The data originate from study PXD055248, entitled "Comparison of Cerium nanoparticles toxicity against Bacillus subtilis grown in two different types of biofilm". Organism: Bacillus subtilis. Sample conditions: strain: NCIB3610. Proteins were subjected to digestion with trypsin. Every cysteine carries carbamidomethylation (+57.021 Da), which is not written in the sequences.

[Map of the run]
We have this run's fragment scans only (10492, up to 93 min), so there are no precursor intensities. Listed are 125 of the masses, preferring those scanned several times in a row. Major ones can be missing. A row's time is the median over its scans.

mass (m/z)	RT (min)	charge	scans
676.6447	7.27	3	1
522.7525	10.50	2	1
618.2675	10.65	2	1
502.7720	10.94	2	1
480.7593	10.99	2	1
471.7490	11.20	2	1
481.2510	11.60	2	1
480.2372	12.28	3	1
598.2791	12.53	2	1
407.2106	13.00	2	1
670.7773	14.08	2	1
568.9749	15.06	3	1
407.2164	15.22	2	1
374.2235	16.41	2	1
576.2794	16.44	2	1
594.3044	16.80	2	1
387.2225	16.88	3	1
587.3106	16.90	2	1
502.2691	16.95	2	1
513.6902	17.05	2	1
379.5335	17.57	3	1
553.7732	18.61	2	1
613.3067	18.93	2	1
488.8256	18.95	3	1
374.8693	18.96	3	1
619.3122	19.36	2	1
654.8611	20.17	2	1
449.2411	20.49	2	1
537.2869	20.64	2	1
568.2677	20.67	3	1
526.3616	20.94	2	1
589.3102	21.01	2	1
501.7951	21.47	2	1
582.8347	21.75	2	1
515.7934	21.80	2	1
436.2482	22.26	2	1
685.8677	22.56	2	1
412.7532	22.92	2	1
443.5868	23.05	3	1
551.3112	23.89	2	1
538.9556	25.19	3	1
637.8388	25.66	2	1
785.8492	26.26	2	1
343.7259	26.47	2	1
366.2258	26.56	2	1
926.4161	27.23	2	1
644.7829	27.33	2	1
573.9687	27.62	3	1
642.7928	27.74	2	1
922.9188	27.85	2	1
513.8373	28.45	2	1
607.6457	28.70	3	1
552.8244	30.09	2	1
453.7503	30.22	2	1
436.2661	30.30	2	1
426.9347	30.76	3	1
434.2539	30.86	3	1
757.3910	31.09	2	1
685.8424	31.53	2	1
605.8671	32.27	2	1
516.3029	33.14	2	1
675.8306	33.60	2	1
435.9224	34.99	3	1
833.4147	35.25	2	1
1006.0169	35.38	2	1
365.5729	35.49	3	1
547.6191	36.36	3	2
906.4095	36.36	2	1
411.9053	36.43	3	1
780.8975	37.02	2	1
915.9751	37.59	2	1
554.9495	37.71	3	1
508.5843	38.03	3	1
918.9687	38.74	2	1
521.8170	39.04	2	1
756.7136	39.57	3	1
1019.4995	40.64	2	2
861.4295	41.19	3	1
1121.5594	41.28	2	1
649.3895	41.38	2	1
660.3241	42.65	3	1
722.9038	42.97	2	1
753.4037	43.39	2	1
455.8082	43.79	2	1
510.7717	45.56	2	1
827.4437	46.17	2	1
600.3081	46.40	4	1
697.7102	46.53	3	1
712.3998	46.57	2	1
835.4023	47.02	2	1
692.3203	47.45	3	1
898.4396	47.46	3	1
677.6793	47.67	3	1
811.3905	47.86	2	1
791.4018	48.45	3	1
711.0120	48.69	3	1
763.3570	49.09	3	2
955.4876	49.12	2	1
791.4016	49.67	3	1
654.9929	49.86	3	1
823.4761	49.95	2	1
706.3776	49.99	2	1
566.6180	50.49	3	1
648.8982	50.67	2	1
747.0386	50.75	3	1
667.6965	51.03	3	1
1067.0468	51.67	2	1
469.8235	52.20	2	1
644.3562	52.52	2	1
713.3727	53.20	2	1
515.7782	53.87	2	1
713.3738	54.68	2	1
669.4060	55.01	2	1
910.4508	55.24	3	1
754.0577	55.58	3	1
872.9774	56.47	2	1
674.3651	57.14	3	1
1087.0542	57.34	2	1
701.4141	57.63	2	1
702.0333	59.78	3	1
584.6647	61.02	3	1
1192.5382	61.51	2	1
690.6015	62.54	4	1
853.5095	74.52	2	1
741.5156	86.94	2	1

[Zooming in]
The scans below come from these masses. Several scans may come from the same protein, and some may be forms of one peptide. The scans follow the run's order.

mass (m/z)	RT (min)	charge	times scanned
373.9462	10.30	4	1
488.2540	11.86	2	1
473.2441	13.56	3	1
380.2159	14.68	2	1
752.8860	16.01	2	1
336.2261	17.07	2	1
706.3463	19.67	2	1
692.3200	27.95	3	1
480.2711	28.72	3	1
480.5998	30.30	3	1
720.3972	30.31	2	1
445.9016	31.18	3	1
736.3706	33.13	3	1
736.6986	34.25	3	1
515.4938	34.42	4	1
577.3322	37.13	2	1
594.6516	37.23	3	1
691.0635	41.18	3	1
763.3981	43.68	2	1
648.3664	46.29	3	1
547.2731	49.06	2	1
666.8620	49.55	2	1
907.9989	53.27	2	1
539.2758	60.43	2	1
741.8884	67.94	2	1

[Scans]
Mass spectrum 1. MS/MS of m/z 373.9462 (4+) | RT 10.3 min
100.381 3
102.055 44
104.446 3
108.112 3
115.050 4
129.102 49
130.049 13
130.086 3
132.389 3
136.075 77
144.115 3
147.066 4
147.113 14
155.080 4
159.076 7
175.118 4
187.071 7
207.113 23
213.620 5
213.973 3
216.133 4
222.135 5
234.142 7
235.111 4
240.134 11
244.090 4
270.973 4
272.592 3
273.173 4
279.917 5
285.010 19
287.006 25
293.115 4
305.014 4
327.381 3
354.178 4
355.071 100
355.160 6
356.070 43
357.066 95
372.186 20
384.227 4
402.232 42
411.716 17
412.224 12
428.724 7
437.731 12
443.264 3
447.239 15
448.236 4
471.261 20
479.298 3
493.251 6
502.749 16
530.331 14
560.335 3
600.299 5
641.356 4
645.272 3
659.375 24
Likeliest peptide: KQDVEAYEKPASK (prob. 0.99)
From: Dihydrolipoyllysine-residue succinyltransferase component of 2-oxoglutarate dehydrogenase complex (odhB, P16263)
Annotated peaks:
| m/z | ion |
|---|---|
| 102.06 | imm. E |
| 129.10 | y1-H2O |
| 130.09 | y1-NH3 |
| 136.08 | imm. Y |
| 147.11 | y1 |
| 216.13 | y2-H2O |
| 234.14 | y2 |
| 240.13 | b2-NH3 |
| 354.18 | b3-H2O |
| 355.16 | b3-NH3 |
| 372.19 | b3 |
| 384.23 | y4-H2O |
| 402.23 | y4 |
| 411.72 | y7++ |
| 443.26 | a4 |
| 447.24 | y8++ |
| 471.26 | b4 |
| 502.75 | y9-H2O++ |
| 530.33 | y5 |
| 600.30 | b5 |
| 641.36 | y6-H2O |
| 659.38 | y6 |

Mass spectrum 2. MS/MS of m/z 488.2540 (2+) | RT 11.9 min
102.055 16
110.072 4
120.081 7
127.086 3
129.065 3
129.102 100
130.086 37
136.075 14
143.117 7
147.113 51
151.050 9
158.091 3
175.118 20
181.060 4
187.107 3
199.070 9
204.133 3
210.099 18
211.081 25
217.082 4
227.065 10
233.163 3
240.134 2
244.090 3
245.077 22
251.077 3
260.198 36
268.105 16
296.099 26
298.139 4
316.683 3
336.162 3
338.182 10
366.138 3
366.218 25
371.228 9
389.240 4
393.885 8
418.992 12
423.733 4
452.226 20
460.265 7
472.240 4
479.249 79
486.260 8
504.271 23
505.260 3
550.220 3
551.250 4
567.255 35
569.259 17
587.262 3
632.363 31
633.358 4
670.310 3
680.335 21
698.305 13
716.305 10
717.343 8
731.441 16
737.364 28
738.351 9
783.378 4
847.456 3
Likeliest peptide: EDVKDELK (prob. 0.99)
From: Uncharacterized protein YtxH (ytxH, P40780)
Annotated peaks:
| m/z | ion |
|---|---|
| 102.06 | a1 |
| 129.10 | y1-H2O |
| 130.09 | y1-NH3 |
| 147.11 | y1 |
| 217.08 | a2 |
| 227.07 | b2-H2O |
| 245.08 | b2 |
| 260.20 | y2 |
| 316.68 | y5++ |
| 366.22 | y6++ |
| 371.23 | y3-H2O |
| 389.24 | y3 |
| 423.73 | y7++ |
| 472.24 | b4 |
| 479.25 | precursor-H2O++ |
| 486.26 | y4-H2O |
| 504.27 | y4 |
| 569.26 | b5-H2O |
| 587.26 | b5 |
| 632.36 | y5 |
| 698.31 | b6-H2O |
| 716.31 | b6 |
| 731.44 | y6 |

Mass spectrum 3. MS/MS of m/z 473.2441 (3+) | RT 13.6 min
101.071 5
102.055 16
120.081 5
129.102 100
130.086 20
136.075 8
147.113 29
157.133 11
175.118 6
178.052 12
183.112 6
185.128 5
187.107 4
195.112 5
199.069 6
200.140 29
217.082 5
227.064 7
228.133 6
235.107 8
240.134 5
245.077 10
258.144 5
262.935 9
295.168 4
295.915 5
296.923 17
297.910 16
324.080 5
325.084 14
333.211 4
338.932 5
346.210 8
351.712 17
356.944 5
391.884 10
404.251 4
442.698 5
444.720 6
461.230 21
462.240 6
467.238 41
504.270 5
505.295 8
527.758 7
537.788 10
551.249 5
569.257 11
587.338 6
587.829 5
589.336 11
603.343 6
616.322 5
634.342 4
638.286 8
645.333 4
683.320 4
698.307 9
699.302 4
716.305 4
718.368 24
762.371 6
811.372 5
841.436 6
Against scan 2, the neutral mass is about 442.22 Da heavier. Recurring here: that scan's b2, b6 and y1. Shifted by that mass, divided by the ion's charge: that scan's y5++ to 537.79 (y9++ here), y6++ to 587.34 (y10++ here).
Likeliest peptide: EDVKDELKDAQK (prob. 0.99)
From: Uncharacterized protein YtxH (ytxH, P40780)
Annotated peaks:
| m/z | ion |
|---|---|
| 101.07 | imm. Q |
| 102.06 | a1 |
| 129.10 | y1-H2O |
| 130.09 | y1-NH3 |
| 147.11 | y1 |
| 217.08 | a2 |
| 227.06 | b2-H2O |
| 245.08 | b2 |
| 258.14 | y2-NH3 |
| 295.17 | y5++ |
| 346.21 | y3 |
| 351.71 | y6++ |
| 461.23 | y4 |
| 467.24 | precursor-H2O+++ |
| 527.76 | b9-H2O++ |
| 537.79 | y9++ |
| 569.26 | b5-H2O |
| 587.34 | y10++ |
| 589.34 | y5 |
| 698.31 | b6-H2O |
| 716.31 | b6 |
| 811.37 | b7-H2O |

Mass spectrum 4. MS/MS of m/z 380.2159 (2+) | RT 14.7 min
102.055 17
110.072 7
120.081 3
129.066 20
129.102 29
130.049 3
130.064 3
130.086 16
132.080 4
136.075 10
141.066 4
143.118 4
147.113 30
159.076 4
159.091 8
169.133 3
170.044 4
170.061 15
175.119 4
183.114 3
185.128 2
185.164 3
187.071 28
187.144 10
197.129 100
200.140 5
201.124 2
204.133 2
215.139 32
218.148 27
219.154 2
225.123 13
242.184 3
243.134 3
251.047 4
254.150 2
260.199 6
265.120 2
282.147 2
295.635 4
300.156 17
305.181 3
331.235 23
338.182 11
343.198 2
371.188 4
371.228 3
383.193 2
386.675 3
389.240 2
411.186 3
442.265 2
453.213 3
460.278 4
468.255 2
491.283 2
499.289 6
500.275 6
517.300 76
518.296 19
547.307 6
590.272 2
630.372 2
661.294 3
Likeliest peptide: EIGELAK (prob. 0.99)
From: Dihydrolipoyllysine-residue succinyltransferase component of 2-oxoglutarate dehydrogenase complex (odhB, P16263)
Annotated peaks:
| m/z | ion |
|---|---|
| 102.06 | a1 |
| 129.10 | y1-H2O |
| 130.09 | y1-NH3 |
| 147.11 | y1 |
| 159.08 | int. GE-CO |
| 185.13 | int. LA |
| 187.07 | int. GE |
| 200.14 | y2-H2O |
| 201.12 | y2-NH3 |
| 215.14 | a2 |
| 218.15 | y2 |
| 225.12 | b2-H2O |
| 243.13 | b2 |
| 282.15 | b3-H2O |
| 300.16 | b3 |
| 331.24 | y3 |
| 411.19 | b4-H2O |
| 442.27 | y4-H2O |
| 460.28 | y4 |
| 499.29 | y5-H2O |
| 500.28 | y5-NH3 |
| 517.30 | y5 |

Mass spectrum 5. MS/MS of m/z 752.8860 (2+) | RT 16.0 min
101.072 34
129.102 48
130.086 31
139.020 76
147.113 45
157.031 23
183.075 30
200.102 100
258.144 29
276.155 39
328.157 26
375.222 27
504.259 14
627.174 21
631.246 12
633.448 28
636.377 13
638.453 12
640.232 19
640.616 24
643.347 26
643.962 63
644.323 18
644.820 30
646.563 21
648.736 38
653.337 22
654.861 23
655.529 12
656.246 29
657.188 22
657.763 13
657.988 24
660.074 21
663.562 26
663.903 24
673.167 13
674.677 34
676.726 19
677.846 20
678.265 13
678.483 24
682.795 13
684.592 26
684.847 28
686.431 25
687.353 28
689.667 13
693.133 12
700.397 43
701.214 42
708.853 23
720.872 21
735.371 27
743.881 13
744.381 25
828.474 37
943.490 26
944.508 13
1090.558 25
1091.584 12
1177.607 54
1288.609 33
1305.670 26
Likeliest peptide: AQQSFDKPVEVQ(+0.98)K (prob. 0.99)
From: Dihydrolipoyllysine-residue succinyltransferase component of 2-oxoglutarate dehydrogenase complex (odhB, P16263)
Annotated peaks:
| m/z | ion |
|---|---|
| 101.07 | imm. Q |
| 129.10 | y1-H2O |
| 130.09 | y1-NH3 |
| 147.11 | y1 |
| 183.08 | b2-NH3 |
| 200.10 | b2 |
| 258.14 | y2-H2O |
| 276.16 | y2 |
| 328.16 | b3 |
| 375.22 | y3 |
| 504.26 | y4 |
| 644.32 | y11-H2O++ |
| 644.82 | y11-NH3++ |
| 653.34 | y11++ |
| 700.40 | y6 |
| 708.85 | y12-NH3++ |
| 743.88 | precursor-H2O++ |
| 744.38 | precursor-NH3++ |
| 828.47 | y7 |
| 1090.56 | y9 |
| 1177.61 | y10 |
| 1305.67 | y11 |

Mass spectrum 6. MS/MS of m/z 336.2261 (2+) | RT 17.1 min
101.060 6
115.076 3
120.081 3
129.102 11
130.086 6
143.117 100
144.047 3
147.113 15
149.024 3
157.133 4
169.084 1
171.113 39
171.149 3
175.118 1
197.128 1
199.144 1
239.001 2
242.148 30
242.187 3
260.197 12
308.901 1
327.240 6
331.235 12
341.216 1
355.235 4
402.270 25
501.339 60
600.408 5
Likeliest peptide: AVVAALK (prob. 0.99)
From: Dihydrolipoyllysine-residue succinyltransferase component of 2-oxoglutarate dehydrogenase complex (odhB, P16263)
Annotated peaks:
| m/z | ion |
|---|---|
| 129.10 | y1-H2O |
| 130.09 | y1-NH3 |
| 143.12 | a2 |
| 147.11 | y1 |
| 171.11 | b2 |
| 171.15 | int. VV-CO |
| 199.14 | int. VV |
| 242.15 | int. VAA |
| 242.19 | a3 |
| 260.20 | y2 |
| 331.24 | y3 |
| 341.22 | b4 |
| 355.24 | int. VAAL |
| 402.27 | y4 |
| 501.34 | y5 |
| 600.41 | y6 |

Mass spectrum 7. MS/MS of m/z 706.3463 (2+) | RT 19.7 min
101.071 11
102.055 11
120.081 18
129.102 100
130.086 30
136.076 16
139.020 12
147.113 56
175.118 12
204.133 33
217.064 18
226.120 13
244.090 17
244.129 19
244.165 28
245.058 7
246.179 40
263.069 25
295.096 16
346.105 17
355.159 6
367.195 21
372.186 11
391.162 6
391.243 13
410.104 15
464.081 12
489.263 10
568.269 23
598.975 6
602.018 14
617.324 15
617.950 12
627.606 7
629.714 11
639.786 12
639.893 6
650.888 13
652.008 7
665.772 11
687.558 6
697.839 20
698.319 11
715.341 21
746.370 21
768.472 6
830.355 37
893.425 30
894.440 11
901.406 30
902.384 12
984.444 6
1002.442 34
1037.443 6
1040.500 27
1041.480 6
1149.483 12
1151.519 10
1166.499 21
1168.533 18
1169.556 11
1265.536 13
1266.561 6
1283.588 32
Likeliest peptide: KDQFFEQNEVK (prob. 0.99)
From: Dihydrolipoyllysine-residue succinyltransferase component of 2-oxoglutarate dehydrogenase complex (odhB, P16263)
Annotated peaks:
| m/z | ion |
|---|---|
| 101.07 | imm. Q |
| 102.06 | imm. E |
| 120.08 | imm. F |
| 129.10 | y1-H2O |
| 130.09 | y1-NH3 |
| 147.11 | y1 |
| 226.12 | b2-H2O |
| 244.13 | b2 |
| 246.18 | y2 |
| 355.16 | b3-NH3 |
| 372.19 | b3 |
| 391.16 | int. DQF |
| 489.26 | y4 |
| 617.32 | y5 |
| 697.84 | precursor-NH3++ |
| 746.37 | y6 |
| 893.43 | y7 |
| 1040.50 | y8 |
| 1149.48 | b9-NH3 |
| 1151.52 | y9-NH3 |
| 1166.50 | b9 |
| 1266.56 | y10-NH3 |
| 1283.59 | y10 |
Likely interfering peptide: M(+15.99)DM(+15.99)TADFSNYGK (2+), giving y2 204.13, b2 263.07, y3 367.20, b3 410.10, y5 568.27, y6 715.34, y8 901.41, y9 1002.44

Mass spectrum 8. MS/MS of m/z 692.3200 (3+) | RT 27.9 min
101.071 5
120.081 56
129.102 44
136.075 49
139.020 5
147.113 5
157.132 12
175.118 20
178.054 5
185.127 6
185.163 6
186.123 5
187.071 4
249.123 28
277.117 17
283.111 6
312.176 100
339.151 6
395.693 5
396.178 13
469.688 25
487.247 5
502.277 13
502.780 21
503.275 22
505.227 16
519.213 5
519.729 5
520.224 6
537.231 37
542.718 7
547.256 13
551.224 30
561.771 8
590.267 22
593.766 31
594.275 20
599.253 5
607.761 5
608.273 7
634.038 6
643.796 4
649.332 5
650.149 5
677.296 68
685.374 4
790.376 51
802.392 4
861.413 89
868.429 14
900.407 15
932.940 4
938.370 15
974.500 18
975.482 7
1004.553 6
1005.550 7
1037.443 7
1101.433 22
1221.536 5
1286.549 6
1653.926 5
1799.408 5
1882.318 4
Likeliest peptide: FENRPM(+15.99)M(+15.99)YIALSYDHR (prob. 0.99)
From: Dihydrolipoyllysine-residue succinyltransferase component of 2-oxoglutarate dehydrogenase complex (odhB, P16263)
Annotated peaks:
| m/z | ion |
|---|---|
| 120.08 | imm. F |
| 136.08 | imm. Y |
| 157.13 | int. IA-CO |
| 175.12 | y1 |
| 185.13 | int. IA |
| 249.12 | a2 |
| 277.12 | b2 |
| 312.18 | y2 |
| 339.15 | y5++ |
| 395.69 | y6++ |
| 396.18 | b6++ |
| 469.69 | b7++ |
| 542.72 | b8-NH3++ |
| 547.26 | b4 |
| 551.22 | b8++ |
| 590.27 | y4 |
| 599.25 | b9-NH3++ |
| 607.76 | b9++ |
| 677.30 | y5 |
| 790.38 | y6 |
| 861.41 | y7 |
| 938.37 | b7 |
| 974.50 | y8 |
| 1037.44 | b8-CH4SO |
| 1101.43 | b8 |

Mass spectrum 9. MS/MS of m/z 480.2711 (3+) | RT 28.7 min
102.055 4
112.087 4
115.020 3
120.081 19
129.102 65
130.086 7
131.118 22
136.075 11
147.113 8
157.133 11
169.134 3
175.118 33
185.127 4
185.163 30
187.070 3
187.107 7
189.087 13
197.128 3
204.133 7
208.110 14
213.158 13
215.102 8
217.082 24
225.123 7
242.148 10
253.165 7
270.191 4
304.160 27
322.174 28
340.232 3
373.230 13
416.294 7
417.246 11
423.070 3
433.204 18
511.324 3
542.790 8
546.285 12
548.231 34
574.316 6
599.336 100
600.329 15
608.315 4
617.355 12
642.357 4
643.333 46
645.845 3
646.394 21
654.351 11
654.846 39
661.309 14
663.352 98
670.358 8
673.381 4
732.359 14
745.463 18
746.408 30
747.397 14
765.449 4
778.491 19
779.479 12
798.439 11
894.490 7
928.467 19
Likeliest peptide: IQLRPVAIDEER (prob. 0.99)
From: Dihydrolipoyllysine-residue succinyltransferase component of 2-oxoglutarate dehydrogenase complex (odhB, P16263)
Annotated peaks:
| m/z | ion |
|---|---|
| 102.06 | imm. E |
| 112.09 | imm. R-NH3 |
| 157.13 | int. AI-CO |
| 169.13 | int. PV-CO |
| 175.12 | y1 |
| 185.13 | int. AI |
| 197.13 | int. PV |
| 225.12 | b2-NH3 |
| 242.15 | b2 |
| 270.19 | int. LR |
| 304.16 | y2 |
| 433.20 | y3 |
| 542.79 | y9++ |
| 548.23 | y4 |
| 599.34 | y10++ |
| 654.35 | y11-H2O++ |
| 654.85 | y11-NH3++ |
| 661.31 | y5 |
| 663.35 | y11++ |
| 732.36 | y6 |
| 778.49 | b7 |
| 928.47 | y8 |

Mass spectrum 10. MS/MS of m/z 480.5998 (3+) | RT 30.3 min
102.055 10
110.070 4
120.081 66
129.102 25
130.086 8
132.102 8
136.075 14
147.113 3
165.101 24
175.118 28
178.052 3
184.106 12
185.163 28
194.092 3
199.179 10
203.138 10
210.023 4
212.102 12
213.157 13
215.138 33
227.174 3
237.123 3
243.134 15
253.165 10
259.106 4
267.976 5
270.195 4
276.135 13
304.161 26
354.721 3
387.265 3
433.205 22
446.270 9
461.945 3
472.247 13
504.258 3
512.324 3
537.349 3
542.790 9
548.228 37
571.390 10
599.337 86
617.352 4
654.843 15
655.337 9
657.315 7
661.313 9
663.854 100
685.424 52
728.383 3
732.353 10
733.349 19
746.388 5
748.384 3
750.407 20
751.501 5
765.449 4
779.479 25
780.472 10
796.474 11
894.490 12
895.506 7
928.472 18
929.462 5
Against scan 9, the neutral mass is about 0.99 Da heavier. Recurring here: that scan's y2, y3, y4, y5, y6, y8, y9++ and y10++. Moved by the same mass, divided by the ion's charge: scan 9's b2 to 243.13, b7 to 779.48, y11++ to 663.85.
Likeliest peptide: IQ(+0.98)LRPVAIDEER (prob. 0.99)
From: Dihydrolipoyllysine-residue succinyltransferase component of 2-oxoglutarate dehydrogenase complex (odhB, P16263)
Annotated peaks:
| m/z | ion |
|---|---|
| 102.06 | imm. E |
| 175.12 | y1 |
| 215.14 | a2 |
| 243.13 | b2 |
| 304.16 | y2 |
| 354.72 | b6++ |
| 433.21 | y3 |
| 512.32 | b4 |
| 542.79 | y9++ |
| 548.23 | y4 |
| 599.34 | y10++ |
| 654.84 | y11-H2O++ |
| 655.34 | y11-NH3++ |
| 661.31 | y5 |
| 663.85 | y11++ |
| 732.35 | y6 |
| 779.48 | b7 |
| 928.47 | y8 |

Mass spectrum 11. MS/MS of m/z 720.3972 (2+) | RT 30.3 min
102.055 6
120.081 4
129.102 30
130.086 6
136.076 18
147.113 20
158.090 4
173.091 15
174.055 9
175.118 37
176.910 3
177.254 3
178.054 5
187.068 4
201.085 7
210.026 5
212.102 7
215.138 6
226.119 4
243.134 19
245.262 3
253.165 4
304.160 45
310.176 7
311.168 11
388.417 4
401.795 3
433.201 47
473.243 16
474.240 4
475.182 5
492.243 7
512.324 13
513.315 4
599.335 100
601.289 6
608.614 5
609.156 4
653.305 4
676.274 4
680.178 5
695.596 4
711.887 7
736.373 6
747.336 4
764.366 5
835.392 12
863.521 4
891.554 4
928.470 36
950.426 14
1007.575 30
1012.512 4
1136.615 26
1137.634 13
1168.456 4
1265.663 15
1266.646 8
Same neutral mass as scan 10, at another charge and at about the same time. Recurring here: that scan's b2, b4, y1, y2, y3, y8 and y10++.
Likeliest peptide: IQ(+0.98)LRPVAIDEER (prob. 0.65)
From: Dihydrolipoyllysine-residue succinyltransferase component of 2-oxoglutarate dehydrogenase complex (odhB, P16263), if the peptide is right
Annotated peaks:
| m/z | ion |
|---|---|
| 102.06 | imm. E |
| 158.09 | y1-NH3 |
| 175.12 | y1 |
| 215.14 | a2 |
| 243.13 | b2 |
| 304.16 | y2 |
| 433.20 | y3 |
| 512.32 | b4 |
| 599.34 | y10++ |
| 711.89 | precursor-NH3++ |
| 928.47 | y8 |
| 1007.58 | b9 |
| 1136.62 | b10 |
| 1265.66 | b11 |

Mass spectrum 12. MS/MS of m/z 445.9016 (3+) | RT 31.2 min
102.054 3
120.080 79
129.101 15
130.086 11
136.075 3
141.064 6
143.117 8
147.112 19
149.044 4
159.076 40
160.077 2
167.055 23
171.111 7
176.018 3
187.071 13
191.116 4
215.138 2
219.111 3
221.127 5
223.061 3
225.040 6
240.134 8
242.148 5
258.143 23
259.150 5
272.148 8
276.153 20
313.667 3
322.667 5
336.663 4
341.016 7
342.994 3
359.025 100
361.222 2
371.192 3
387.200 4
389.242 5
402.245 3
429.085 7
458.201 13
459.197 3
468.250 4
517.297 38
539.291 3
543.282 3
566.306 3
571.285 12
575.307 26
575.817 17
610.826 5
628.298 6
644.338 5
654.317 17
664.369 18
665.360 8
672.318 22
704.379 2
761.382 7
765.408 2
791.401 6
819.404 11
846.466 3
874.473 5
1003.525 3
Likeliest peptide: DADRLTFAGIEK (prob. 0.99)
From: Dihydrolipoyllysine-residue succinyltransferase component of 2-oxoglutarate dehydrogenase complex (odhB, P16263)
Annotated peaks:
| m/z | ion |
|---|---|
| 102.05 | imm. E |
| 120.08 | imm. F |
| 129.10 | y1-H2O |
| 130.09 | y1-NH3 |
| 143.12 | int. GI-CO |
| 147.11 | y1 |
| 159.08 | a2 |
| 160.08 | a2 iso1 |
| 171.11 | int. GI |
| 187.07 | b2 |
| 191.12 | int. FA-CO |
| 215.14 | int. LT |
| 219.11 | int. FA |
| 242.15 | int. AGI |
| 258.14 | y2-H2O |
| 259.15 | y5++ |
| 276.15 | y2 |
| 336.66 | b6++ |
| 371.19 | int. AGIE |
| 389.24 | y3 |
| 458.20 | b4 |
| 517.30 | y5 |
| 543.28 | a5 |
| 566.31 | y10-H2O++ |
| 571.29 | b5 |
| 575.31 | y10++ |
| 610.83 | y11++ |
| 654.32 | b6-H2O |
| 664.37 | y6 |
| 672.32 | b6 |
| 765.41 | y7 |
| 791.40 | a7 |
| 819.40 | b7 |

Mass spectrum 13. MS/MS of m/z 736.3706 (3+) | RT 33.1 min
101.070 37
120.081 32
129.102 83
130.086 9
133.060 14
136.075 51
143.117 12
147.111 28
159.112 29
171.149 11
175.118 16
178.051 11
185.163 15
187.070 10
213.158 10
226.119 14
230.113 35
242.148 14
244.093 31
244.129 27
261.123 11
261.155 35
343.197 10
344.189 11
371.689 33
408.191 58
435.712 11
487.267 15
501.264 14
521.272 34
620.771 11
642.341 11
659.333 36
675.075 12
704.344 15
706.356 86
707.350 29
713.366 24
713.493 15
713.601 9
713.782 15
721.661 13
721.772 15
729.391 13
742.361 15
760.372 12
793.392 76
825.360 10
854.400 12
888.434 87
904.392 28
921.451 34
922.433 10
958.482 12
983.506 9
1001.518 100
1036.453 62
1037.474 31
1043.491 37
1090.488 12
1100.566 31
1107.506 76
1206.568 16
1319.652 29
Likeliest peptide: DKTSNITQLVADQSGQIM(+15.99)NK (prob. 0.99)
From: Uncharacterized protein YtxH (ytxH, P40780)
Annotated peaks:
| m/z | ion |
|---|---|
| 101.07 | imm. Q |
| 129.10 | y1-H2O |
| 130.09 | y1-NH3 |
| 147.11 | y1 |
| 185.16 | int. LV-CO |
| 187.07 | int. AD |
| 213.16 | int. LV |
| 226.12 | b2-H2O |
| 230.11 | int. TQ |
| 242.15 | int. QL |
| 244.09 | int. DQ |
| 244.13 | b2 |
| 261.12 | int. IM(+15.99) |
| 261.16 | y2 |
| 343.20 | int. ITQ |
| 344.19 | y3-CH4SO |
| 371.69 | b7-H2O++ |
| 408.19 | y3 |
| 435.71 | b8-H2O++ |
| 501.26 | b9++ |
| 521.27 | y4 |
| 659.33 | b6 |
| 706.36 | y6 |
| 742.36 | b7-H2O |
| 760.37 | b7 |
| 793.39 | y7 |
| 888.43 | b8 |
| 921.45 | y8 |
| 983.51 | b9-H2O |
| 1001.52 | b9 |
| 1036.45 | y9 |
| 1090.49 | y10-NH3 |
| 1107.51 | y10 |
| 1206.57 | y11 |
| 1319.65 | y12 |

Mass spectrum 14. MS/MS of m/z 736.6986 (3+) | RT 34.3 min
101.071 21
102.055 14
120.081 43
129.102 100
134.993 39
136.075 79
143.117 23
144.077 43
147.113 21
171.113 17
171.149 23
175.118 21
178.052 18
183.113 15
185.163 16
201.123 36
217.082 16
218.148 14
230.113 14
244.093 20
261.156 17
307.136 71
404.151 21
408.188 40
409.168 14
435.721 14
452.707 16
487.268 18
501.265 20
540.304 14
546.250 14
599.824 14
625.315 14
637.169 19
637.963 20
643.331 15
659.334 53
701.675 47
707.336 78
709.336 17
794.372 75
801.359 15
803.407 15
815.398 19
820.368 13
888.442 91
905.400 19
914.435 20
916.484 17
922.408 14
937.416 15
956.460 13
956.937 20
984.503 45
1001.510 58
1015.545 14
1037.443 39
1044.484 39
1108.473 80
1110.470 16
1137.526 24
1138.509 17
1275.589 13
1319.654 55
Relative to scan 13, this peptide measures about 0.98 Da heavier. Shared peaks include that scan's b6, b8, b9, b9++, y1, y2 and y3. Shifted by that mass: that scan's y6 to 707.34, y7 to 794.37, y9 to 1037.44, y10 to 1108.47.
Likeliest peptide: DKTSNITQLVADQSGQ(+0.98)IM(+15.99)NK (prob. 0.90)
From: Uncharacterized protein YtxH (ytxH, P40780)
Annotated peaks:
| m/z | ion |
|---|---|
| 101.07 | imm. Q |
| 129.10 | y1-H2O |
| 147.11 | y1 |
| 261.16 | y2 |
| 408.19 | y3 |
| 435.72 | b8-H2O++ |
| 452.71 | y8-H2O++ |
| 501.27 | b9++ |
| 546.25 | b5 |
| 659.33 | b6 |
| 707.34 | y6 |
| 794.37 | y7 |
| 888.44 | b8 |
| 905.40 | y8-NH3 |
| 984.50 | b9-NH3 |
| 1001.51 | b9 |
| 1037.44 | y9 |
| 1108.47 | y10 |

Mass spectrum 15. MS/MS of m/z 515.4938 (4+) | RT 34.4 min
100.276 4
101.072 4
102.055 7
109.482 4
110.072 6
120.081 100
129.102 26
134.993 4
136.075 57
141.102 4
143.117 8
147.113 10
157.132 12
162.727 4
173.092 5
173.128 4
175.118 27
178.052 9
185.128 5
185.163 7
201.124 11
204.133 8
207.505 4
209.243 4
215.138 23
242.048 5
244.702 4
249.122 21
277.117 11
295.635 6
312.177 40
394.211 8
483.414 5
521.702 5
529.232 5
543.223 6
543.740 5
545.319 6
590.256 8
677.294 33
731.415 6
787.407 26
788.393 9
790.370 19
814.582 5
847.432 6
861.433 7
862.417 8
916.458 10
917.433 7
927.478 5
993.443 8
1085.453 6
Against scan 8, this peptide measures about 15.99 Da lighter. Recurring here: scan 8's b2, y1, y2, y4, y5 and y6. Shifted by that mass, divided by the ion's charge: that scan's b8 to 1085.45, b8++ to 543.22.
Likeliest peptide: FENRPMM(+15.99)YIALSYDHR (prob. 0.55) / FENRPM(+15.99)MYIALSYDHR (prob. 0.45)
From: Dihydrolipoyllysine-residue succinyltransferase component of 2-oxoglutarate dehydrogenase complex (odhB, P16263)
Annotated peaks (top candidate):
| m/z | ion |
|---|---|
| 102.06 | imm. E |
| 110.07 | imm. H |
| 120.08 | imm. F |
| 136.08 | imm. Y |
| 157.13 | int. IA-CO |
| 173.13 | int. LS-CO |
| 175.12 | y1 |
| 185.13 | int. IA |
| 201.12 | int. LS |
| 249.12 | a2 |
| 277.12 | b2 |
| 295.64 | y4++ |
| 312.18 | y2 |
| 543.22 | b8++ |
| 590.26 | y4 |
| 677.29 | y5 |
| 790.37 | y6 |
| 861.43 | y7 |
| 1085.45 | b8 |

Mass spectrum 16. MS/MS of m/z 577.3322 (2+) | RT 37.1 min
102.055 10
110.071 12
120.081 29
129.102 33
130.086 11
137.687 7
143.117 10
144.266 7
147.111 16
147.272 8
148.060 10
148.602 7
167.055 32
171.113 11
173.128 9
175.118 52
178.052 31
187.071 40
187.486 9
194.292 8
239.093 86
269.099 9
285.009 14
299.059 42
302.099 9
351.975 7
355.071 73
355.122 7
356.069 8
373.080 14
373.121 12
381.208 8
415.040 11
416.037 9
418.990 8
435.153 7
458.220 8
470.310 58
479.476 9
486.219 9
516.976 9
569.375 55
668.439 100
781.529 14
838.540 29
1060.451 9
Likeliest peptide: ADEGLVVPVVR (prob. 0.99)
From: Dihydrolipoyllysine-residue succinyltransferase component of 2-oxoglutarate dehydrogenase complex (odhB, P16263)
Annotated peaks:
| m/z | ion |
|---|---|
| 102.06 | imm. E |
| 175.12 | y1 |
| 187.07 | b2 |
| 302.10 | int. DEG |
| 355.12 | b4-H2O |
| 458.22 | a5 |
| 470.31 | y4 |
| 486.22 | b5 |
| 569.38 | y5 |
| 668.44 | y6 |
| 781.53 | y7 |
| 838.54 | y8 |

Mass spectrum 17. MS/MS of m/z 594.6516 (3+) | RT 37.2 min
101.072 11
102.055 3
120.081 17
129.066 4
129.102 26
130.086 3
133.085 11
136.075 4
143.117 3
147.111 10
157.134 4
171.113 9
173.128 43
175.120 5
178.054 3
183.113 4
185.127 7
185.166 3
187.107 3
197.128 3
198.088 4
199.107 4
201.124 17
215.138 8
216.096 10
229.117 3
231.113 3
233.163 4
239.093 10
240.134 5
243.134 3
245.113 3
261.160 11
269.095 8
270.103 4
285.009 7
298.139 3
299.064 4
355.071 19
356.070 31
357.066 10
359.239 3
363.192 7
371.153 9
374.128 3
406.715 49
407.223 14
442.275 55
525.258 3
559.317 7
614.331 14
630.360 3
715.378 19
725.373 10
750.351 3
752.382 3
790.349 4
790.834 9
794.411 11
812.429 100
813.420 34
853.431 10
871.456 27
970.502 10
Likeliest peptide: EKGIDLSQVPTGDPLGR (prob. 0.90)
From: Dihydrolipoyllysine-residue succinyltransferase component of 2-oxoglutarate dehydrogenase complex (odhB, P16263)
Annotated peaks:
| m/z | ion |
|---|---|
| 101.07 | imm. Q |
| 102.06 | a1 |
| 143.12 | int. GI-CO |
| 171.11 | int. GI |
| 173.13 | int. LS-CO |
| 175.12 | y1 |
| 183.11 | int. LS-H2O |
| 197.13 | int. VP |
| 199.11 | int. PT |
| 201.12 | int. LS |
| 240.13 | b2-H2O |
| 298.14 | b3-NH3 |
| 363.19 | b7-H2O++ |
| 406.72 | y8++ |
| 442.28 | y4 |
| 525.26 | b5-H2O |
| 614.33 | y6 |
| 715.38 | y7 |
| 725.37 | b7-H2O |
| 794.41 | y8-H2O |
| 812.43 | y8 |
| 853.43 | b8-H2O |
| 871.46 | b8 |
| 970.50 | b9 |

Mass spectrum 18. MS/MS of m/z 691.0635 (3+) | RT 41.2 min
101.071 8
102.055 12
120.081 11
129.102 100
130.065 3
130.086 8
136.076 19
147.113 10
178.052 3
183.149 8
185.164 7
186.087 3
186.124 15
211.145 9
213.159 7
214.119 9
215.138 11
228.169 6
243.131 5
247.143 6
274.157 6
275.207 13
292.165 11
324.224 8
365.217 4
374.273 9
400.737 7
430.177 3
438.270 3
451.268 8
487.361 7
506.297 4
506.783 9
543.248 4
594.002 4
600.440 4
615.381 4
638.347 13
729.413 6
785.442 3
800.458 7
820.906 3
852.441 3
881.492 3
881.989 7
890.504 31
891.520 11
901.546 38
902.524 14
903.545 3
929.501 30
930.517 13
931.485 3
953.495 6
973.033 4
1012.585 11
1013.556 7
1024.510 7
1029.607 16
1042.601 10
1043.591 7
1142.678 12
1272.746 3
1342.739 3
Likeliest peptide: KYPLLNAEIQGDELIVKK (prob. 0.99)
From: Dihydrolipoyllysine-residue succinyltransferase component of 2-oxoglutarate dehydrogenase complex (odhB, P16263)
Annotated peaks:
| m/z | ion |
|---|---|
| 101.07 | imm. Q |
| 102.06 | imm. E |
| 129.10 | y1-H2O |
| 130.09 | y1-NH3 |
| 136.08 | imm. Y |
| 147.11 | y1 |
| 183.15 | int. PL-CO |
| 185.16 | int. IV-CO |
| 186.09 | int. NA |
| 211.15 | int. PL |
| 213.16 | int. IV |
| 215.14 | int. EI-CO |
| 228.17 | int. VK |
| 243.13 | int. EI |
| 274.16 | b2-H2O |
| 275.21 | y2 |
| 292.17 | b2 |
| 324.22 | int. PLL |
| 365.22 | b6++ |
| 374.27 | y3 |
| 400.74 | b7++ |
| 438.27 | int. PLLN |
| 451.27 | y8++ |
| 487.36 | y4 |
| 506.30 | y9-H2O++ |
| 506.78 | y9-NH3++ |
| 600.44 | y5 |
| 615.38 | b5 |
| 638.35 | int. PLLNAE |
| 785.44 | y14++ |
| 800.46 | b7 |
| 881.49 | y16-H2O++ |
| 881.99 | y16-NH3++ |
| 890.50 | y16++ |
| 901.55 | y8 |
| 929.50 | b8 |
| 1012.59 | y9-NH3 |
| 1029.61 | y9 |
| 1042.60 | b9 |
| 1142.68 | y10 |
| 1342.74 | y12 |

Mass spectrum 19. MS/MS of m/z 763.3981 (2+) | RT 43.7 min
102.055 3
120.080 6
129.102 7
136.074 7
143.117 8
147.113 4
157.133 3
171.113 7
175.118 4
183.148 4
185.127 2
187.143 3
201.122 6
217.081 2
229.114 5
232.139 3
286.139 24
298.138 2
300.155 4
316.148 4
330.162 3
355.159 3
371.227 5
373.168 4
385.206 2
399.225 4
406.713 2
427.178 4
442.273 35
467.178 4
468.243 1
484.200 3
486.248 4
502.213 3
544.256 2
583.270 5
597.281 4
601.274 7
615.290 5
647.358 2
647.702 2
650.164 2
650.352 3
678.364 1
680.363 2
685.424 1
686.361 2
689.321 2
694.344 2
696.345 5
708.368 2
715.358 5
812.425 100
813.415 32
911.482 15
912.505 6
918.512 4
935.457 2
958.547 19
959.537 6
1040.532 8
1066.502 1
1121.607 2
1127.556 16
Relative to scan 17, this peptide measures about 256.15 Da lighter. Recurring here: scan 17's y1, y4, y8 and y8++. Moved by the same mass: scan 17's b8 to 615.29 (b6 here).
Likeliest peptide: GIDLSQ(+0.98)VPTGDPLGR (prob. 0.99)
From: Dihydrolipoyllysine-residue succinyltransferase component of 2-oxoglutarate dehydrogenase complex (odhB, P16263)
Annotated peaks:
| m/z | ion |
|---|---|
| 143.12 | a2 |
| 171.11 | b2 |
| 175.12 | y1 |
| 201.12 | int. LS |
| 217.08 | int. SQ(+0.98) |
| 232.14 | y2 |
| 286.14 | b3 |
| 298.14 | int. DLS-H2O |
| 316.15 | int. DLS |
| 330.16 | int. LSQ(+0.98) |
| 371.23 | a4 |
| 399.23 | b4 |
| 406.71 | y8++ |
| 442.27 | y4 |
| 468.24 | b5-H2O |
| 486.25 | b5 |
| 597.28 | b6-H2O |
| 615.29 | b6 |
| 696.35 | b7-H2O |
| 715.36 | y7 |
| 812.43 | y8 |
| 911.48 | y9 |
| 1040.53 | y10 |
| 1066.50 | b11-H2O |
| 1127.56 | y11 |

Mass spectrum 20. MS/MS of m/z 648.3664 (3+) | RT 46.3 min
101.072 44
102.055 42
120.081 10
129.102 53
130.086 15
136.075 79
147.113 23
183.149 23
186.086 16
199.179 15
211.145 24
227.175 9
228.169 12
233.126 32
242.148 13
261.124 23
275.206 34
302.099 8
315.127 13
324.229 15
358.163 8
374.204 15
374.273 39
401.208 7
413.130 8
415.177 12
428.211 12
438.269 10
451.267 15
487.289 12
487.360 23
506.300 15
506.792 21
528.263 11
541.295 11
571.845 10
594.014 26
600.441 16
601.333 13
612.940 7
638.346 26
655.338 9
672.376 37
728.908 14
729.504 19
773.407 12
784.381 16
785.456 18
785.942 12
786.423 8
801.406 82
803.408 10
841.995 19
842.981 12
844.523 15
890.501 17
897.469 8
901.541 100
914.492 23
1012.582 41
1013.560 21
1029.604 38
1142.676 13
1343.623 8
Relative to scan 18, the neutral mass is about 128.09 Da lighter. Recurring here: that scan's y4, y5, y8, y8++, y9, y10, y14++ and y16++. Moved by the same mass: that scan's b5 to 487.29 (b4 here), b7 to 672.38 (b6 here), b8 to 801.41 (b7 here), b9 to 914.49 (b8 here).
Likeliest peptide: YPLLNAEIQGDELIVKK (prob. 0.99)
From: Dihydrolipoyllysine-residue succinyltransferase component of 2-oxoglutarate dehydrogenase complex (odhB, P16263)
Annotated peaks:
| m/z | ion |
|---|---|
| 101.07 | imm. Q |
| 102.06 | imm. E |
| 129.10 | y1-H2O |
| 130.09 | y1-NH3 |
| 136.08 | imm. Y |
| 147.11 | y1 |
| 183.15 | int. PL-CO |
| 186.09 | int. NA |
| 199.18 | int. LL-CO |
| 211.15 | int. PL |
| 227.18 | int. LL |
| 228.17 | int. VK |
| 233.13 | a2 |
| 242.15 | int. IQ |
| 261.12 | b2 |
| 275.21 | y2 |
| 302.10 | int. GDE |
| 315.13 | int. NAE |
| 324.23 | int. PLL |
| 358.16 | int. DEL |
| 374.20 | b3 |
| 374.27 | y3 |
| 428.21 | int. LNAE |
| 438.27 | int. PLLN |
| 451.27 | y8++ |
| 487.29 | b4 |
| 487.36 | y4 |
| 506.30 | y9-H2O++ |
| 506.79 | y9-NH3++ |
| 571.85 | y10++ |
| 594.01 | y16+++ |
| 600.44 | y5 |
| 601.33 | b5 |
| 638.35 | int. PLLNAE |
| 655.34 | b6-NH3 |
| 672.38 | b6 |
| 728.91 | y13++ |
| 784.38 | b7-NH3 |
| 785.46 | y14++ |
| 801.41 | b7 |
| 842.00 | y15++ |
| 844.52 | y7 |
| 890.50 | y16++ |
| 897.47 | b8-NH3 |
| 901.54 | y8 |
| 914.49 | b8 |
| 1012.58 | y9-NH3 |
| 1029.60 | y9 |
| 1142.68 | y10 |
| 1343.62 | b12 |

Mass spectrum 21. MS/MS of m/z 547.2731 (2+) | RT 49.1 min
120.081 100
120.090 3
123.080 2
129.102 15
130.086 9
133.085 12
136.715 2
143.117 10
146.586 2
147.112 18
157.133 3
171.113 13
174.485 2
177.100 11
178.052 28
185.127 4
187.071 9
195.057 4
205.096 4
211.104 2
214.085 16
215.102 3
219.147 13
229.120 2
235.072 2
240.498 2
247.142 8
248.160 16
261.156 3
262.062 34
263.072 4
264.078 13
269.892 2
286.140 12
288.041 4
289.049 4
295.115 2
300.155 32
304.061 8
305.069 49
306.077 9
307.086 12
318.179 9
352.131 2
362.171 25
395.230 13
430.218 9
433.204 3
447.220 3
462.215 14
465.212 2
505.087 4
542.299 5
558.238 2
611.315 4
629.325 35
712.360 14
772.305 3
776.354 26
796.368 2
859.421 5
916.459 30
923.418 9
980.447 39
Likeliest peptide: LGFM(+15.99)SFFTK (prob. 0.99)
From: Dihydrolipoyllysine-residue succinyltransferase component of 2-oxoglutarate dehydrogenase complex (odhB, P16263)
Annotated peaks:
| m/z | ion |
|---|---|
| 120.08 | imm. F |
| 129.10 | y1-H2O |
| 130.09 | y1-NH3 |
| 143.12 | a2 |
| 147.11 | y1 |
| 171.11 | b2 |
| 177.10 | int. GF-CO |
| 205.10 | int. GF |
| 235.07 | int. M(+15.99)S |
| 248.16 | y2 |
| 318.18 | b3 |
| 352.13 | int. GFM(+15.99) |
| 395.23 | y3 |
| 430.22 | y7-CH4SO++ |
| 462.22 | y7++ |
| 465.21 | b4 |
| 542.30 | y4 |
| 611.32 | y5-H2O |
| 629.33 | y5 |
| 712.36 | y6-CH4SO |
| 776.35 | y6 |
| 923.42 | y7 |
| 980.45 | y8 |

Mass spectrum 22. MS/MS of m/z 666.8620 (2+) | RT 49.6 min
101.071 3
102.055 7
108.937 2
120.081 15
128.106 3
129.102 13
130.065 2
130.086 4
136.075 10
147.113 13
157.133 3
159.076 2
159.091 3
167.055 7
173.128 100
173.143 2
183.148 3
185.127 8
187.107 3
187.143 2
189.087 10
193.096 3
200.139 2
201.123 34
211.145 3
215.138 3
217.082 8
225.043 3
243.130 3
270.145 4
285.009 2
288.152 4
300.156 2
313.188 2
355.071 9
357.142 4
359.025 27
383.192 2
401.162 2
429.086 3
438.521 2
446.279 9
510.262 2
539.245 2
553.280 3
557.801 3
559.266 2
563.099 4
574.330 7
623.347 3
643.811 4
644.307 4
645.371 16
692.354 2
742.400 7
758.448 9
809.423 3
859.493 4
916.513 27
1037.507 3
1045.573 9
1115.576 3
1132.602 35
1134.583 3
Likeliest peptide: SISEGTIAQWLK (prob. 0.99)
From: Dihydrolipoyllysine-residue succinyltransferase component of 2-oxoglutarate dehydrogenase complex (odhB, P16263)
Annotated peaks:
| m/z | ion |
|---|---|
| 101.07 | imm. Q |
| 102.06 | imm. E |
| 129.10 | y1-H2O |
| 130.09 | y1-NH3 |
| 147.11 | y1 |
| 157.13 | int. IA-CO |
| 159.08 | int. GT |
| 159.09 | imm. W |
| 173.13 | a2 |
| 185.13 | int. IA |
| 187.14 | int. TI-CO |
| 189.09 | int. SE-CO |
| 201.12 | b2 |
| 215.14 | int. TI |
| 217.08 | int. SE |
| 270.15 | b3-H2O |
| 288.15 | b3 |
| 313.19 | int. IAQ |
| 446.28 | y3 |
| 557.80 | y10-H2O++ |
| 574.33 | y4 |
| 623.35 | y11++ |
| 645.37 | y5 |
| 758.45 | y6 |
| 859.49 | y7 |
| 916.51 | y8 |
| 1045.57 | y9 |
| 1115.58 | y10-NH3 |
| 1132.60 | y10 |

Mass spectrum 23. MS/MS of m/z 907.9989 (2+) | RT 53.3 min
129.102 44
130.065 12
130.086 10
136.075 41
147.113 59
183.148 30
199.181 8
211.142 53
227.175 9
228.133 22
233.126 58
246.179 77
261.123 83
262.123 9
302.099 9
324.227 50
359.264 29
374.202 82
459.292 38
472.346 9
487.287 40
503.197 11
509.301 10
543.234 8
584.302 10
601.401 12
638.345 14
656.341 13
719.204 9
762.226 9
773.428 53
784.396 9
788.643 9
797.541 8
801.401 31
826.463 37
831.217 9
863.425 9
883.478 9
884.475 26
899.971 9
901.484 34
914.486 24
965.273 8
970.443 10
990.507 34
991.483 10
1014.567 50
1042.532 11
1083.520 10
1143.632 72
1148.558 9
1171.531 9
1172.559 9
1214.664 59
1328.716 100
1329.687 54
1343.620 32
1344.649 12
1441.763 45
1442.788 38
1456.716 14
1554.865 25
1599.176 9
Compared with scan 20, the neutral mass is about 128.09 Da lighter. Recurring here: scan 20's b2, b3, b4, b7, b8, b12 and y1. Shifted by that mass, divided by the ion's charge: that scan's y3 to 246.18 (y2 here), y4 to 359.26 (y3 here), y5 to 472.35 (y4 here), y10 to 1014.57 (y9 here), y16++ to 826.46 (y15++ here).
Likeliest peptide: YPLLNAEIQGDELIVK (prob. 0.99)
From: Dihydrolipoyllysine-residue succinyltransferase component of 2-oxoglutarate dehydrogenase complex (odhB, P16263)
Annotated peaks:
| m/z | ion |
|---|---|
| 129.10 | y1-H2O |
| 130.09 | y1-NH3 |
| 136.08 | imm. Y |
| 147.11 | y1 |
| 183.15 | int. PL-CO |
| 211.14 | int. PL |
| 227.18 | int. LL |
| 228.13 | int. LN |
| 233.13 | a2 |
| 246.18 | y2 |
| 261.12 | b2 |
| 324.23 | int. PLL |
| 359.26 | y3 |
| 374.20 | b3 |
| 459.29 | a4 |
| 472.35 | y4 |
| 487.29 | b4 |
| 509.30 | int. PLLNA |
| 584.30 | b5-NH3 |
| 601.40 | y5 |
| 638.35 | int. PLLNAE |
| 656.34 | y12-NH3++ |
| 773.43 | y7 |
| 784.40 | b7-NH3 |
| 801.40 | b7 |
| 826.46 | y15++ |
| 883.48 | y8-H2O |
| 884.48 | y8-NH3 |
| 901.48 | y8 |
| 914.49 | b8 |
| 1014.57 | y9 |
| 1042.53 | b9 |
| 1143.63 | y10 |
| 1214.66 | y11 |
| 1328.72 | y12 |
| 1343.62 | b12 |
| 1441.76 | y13 |
| 1456.72 | b13 |
| 1554.87 | y14 |

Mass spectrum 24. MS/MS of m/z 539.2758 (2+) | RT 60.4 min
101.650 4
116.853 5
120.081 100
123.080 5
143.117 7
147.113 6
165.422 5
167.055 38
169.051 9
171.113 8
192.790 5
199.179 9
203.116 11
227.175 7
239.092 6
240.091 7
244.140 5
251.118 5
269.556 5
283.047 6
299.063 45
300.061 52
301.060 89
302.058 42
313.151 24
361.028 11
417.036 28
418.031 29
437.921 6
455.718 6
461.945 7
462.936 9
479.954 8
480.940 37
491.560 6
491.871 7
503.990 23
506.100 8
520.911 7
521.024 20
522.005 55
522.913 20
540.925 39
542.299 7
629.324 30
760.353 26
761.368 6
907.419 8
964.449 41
Compared with scan 21, this peptide measures about 15.99 Da lighter. The peaks in common include scan 21's b2, y1, y4 and y5. Moved by the same mass: scan 21's y8 to 964.45.
Likeliest peptide: LGFMSFFTK (prob. 0.95)
From: Dihydrolipoyllysine-residue succinyltransferase component of 2-oxoglutarate dehydrogenase complex (odhB, P16263)
Annotated peaks:
| m/z | ion |
|---|---|
| 120.08 | imm. F |
| 143.12 | a2 |
| 147.11 | y1 |
| 171.11 | b2 |
| 542.30 | y4 |
| 629.32 | y5 |
| 964.45 | y8 |

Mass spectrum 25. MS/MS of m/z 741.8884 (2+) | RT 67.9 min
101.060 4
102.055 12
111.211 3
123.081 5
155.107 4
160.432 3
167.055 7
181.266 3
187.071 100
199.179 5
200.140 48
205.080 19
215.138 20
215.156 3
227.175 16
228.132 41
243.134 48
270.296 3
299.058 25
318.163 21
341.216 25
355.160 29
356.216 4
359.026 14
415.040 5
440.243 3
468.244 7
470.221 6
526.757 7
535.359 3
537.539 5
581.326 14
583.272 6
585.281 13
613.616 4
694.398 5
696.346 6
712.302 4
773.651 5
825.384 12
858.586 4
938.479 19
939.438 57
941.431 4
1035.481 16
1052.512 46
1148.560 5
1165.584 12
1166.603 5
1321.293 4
Likeliest peptide: NLLEDPEQLLLEG (prob. 0.99)
From: Dihydrolipoyllysine-residue succinyltransferase component of 2-oxoglutarate dehydrogenase complex (odhB, P16263)
Annotated peaks:
| m/z | ion |
|---|---|
| 102.06 | imm. E |
| 187.07 | y2-H2O |
| 199.18 | int. LL-CO |
| 200.14 | a2 |
| 205.08 | y2 |
| 215.14 | int. LE-CO |
| 227.18 | int. LL |
| 228.13 | b2 |
| 243.13 | int. LE |
| 318.16 | y3 |
| 341.22 | b3 |
| 355.16 | int. PEQ |
| 356.22 | int. LLE |
| 468.24 | int. PEQL |
| 581.33 | int. PEQLL |
| 585.28 | b5 |
| 939.44 | b8 |
| 1035.48 | b9-NH3 |
| 1052.51 | b9 |
| 1148.56 | b10-NH3 |

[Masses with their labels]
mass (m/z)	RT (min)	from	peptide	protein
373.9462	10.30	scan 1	KQDVEAYEKPASK	odhB
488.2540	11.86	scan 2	EDVKDELK	ytxH
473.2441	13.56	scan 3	EDVKDELKDAQK	ytxH
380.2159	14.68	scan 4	EIGELAK	odhB
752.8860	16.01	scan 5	AQQSFDKPVEVQ(+0.98)K	odhB
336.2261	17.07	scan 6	AVVAALK	odhB
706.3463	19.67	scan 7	KDQFFEQNEVK	odhB
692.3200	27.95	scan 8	FENRPM(+15.99)M(+15.99)YIALSYDHR	odhB
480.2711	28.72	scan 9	IQLRPVAIDEER	odhB
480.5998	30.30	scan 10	IQ(+0.98)LRPVAIDEER	odhB
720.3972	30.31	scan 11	IQ(+0.98)LRPVAIDEER (uncertain)	odhB, if the peptide is right
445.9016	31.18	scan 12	DADRLTFAGIEK	odhB
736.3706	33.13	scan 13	DKTSNITQLVADQSGQIM(+15.99)NK	ytxH
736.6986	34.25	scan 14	DKTSNITQLVADQSGQ(+0.98)IM(+15.99)NK	ytxH
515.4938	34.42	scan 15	FENRPMM(+15.99)YIALSYDHR (site uncertain)	odhB
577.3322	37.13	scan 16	ADEGLVVPVVR	odhB
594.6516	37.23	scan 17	EKGIDLSQVPTGDPLGR	odhB
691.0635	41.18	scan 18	KYPLLNAEIQGDELIVKK	odhB
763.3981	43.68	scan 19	GIDLSQ(+0.98)VPTGDPLGR	odhB
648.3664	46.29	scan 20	YPLLNAEIQGDELIVKK	odhB
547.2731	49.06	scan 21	LGFM(+15.99)SFFTK	odhB
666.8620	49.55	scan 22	SISEGTIAQWLK	odhB
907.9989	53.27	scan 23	YPLLNAEIQGDELIVK	odhB
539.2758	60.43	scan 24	LGFMSFFTK	odhB
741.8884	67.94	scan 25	NLLEDPEQLLLEG	odhB

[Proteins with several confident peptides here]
- Scans 1, 4, 5, 6, 7, 8, 9, 10, 12, 15, 16, 17, 18, 19, 20, 21, 22, 23, 24 and 25: 17 peptides of Dihydrolipoyllysine-residue succinyltransferase component of 2-oxoglutarate dehydrogenase complex (odhB, P16263). These scans cover residues 12-23, 134-150, 153-165, 179-191, 232-276, 286-315, 362-389 and 405-417 of its 417 residues. Scan 11 may belong here too.
- Scans 2, 3, 13 and 14: 3 peptides of Uncharacterized protein YtxH (ytxH, P40780). These scans cover residues 72-91 and 133-144 of its 151 residues.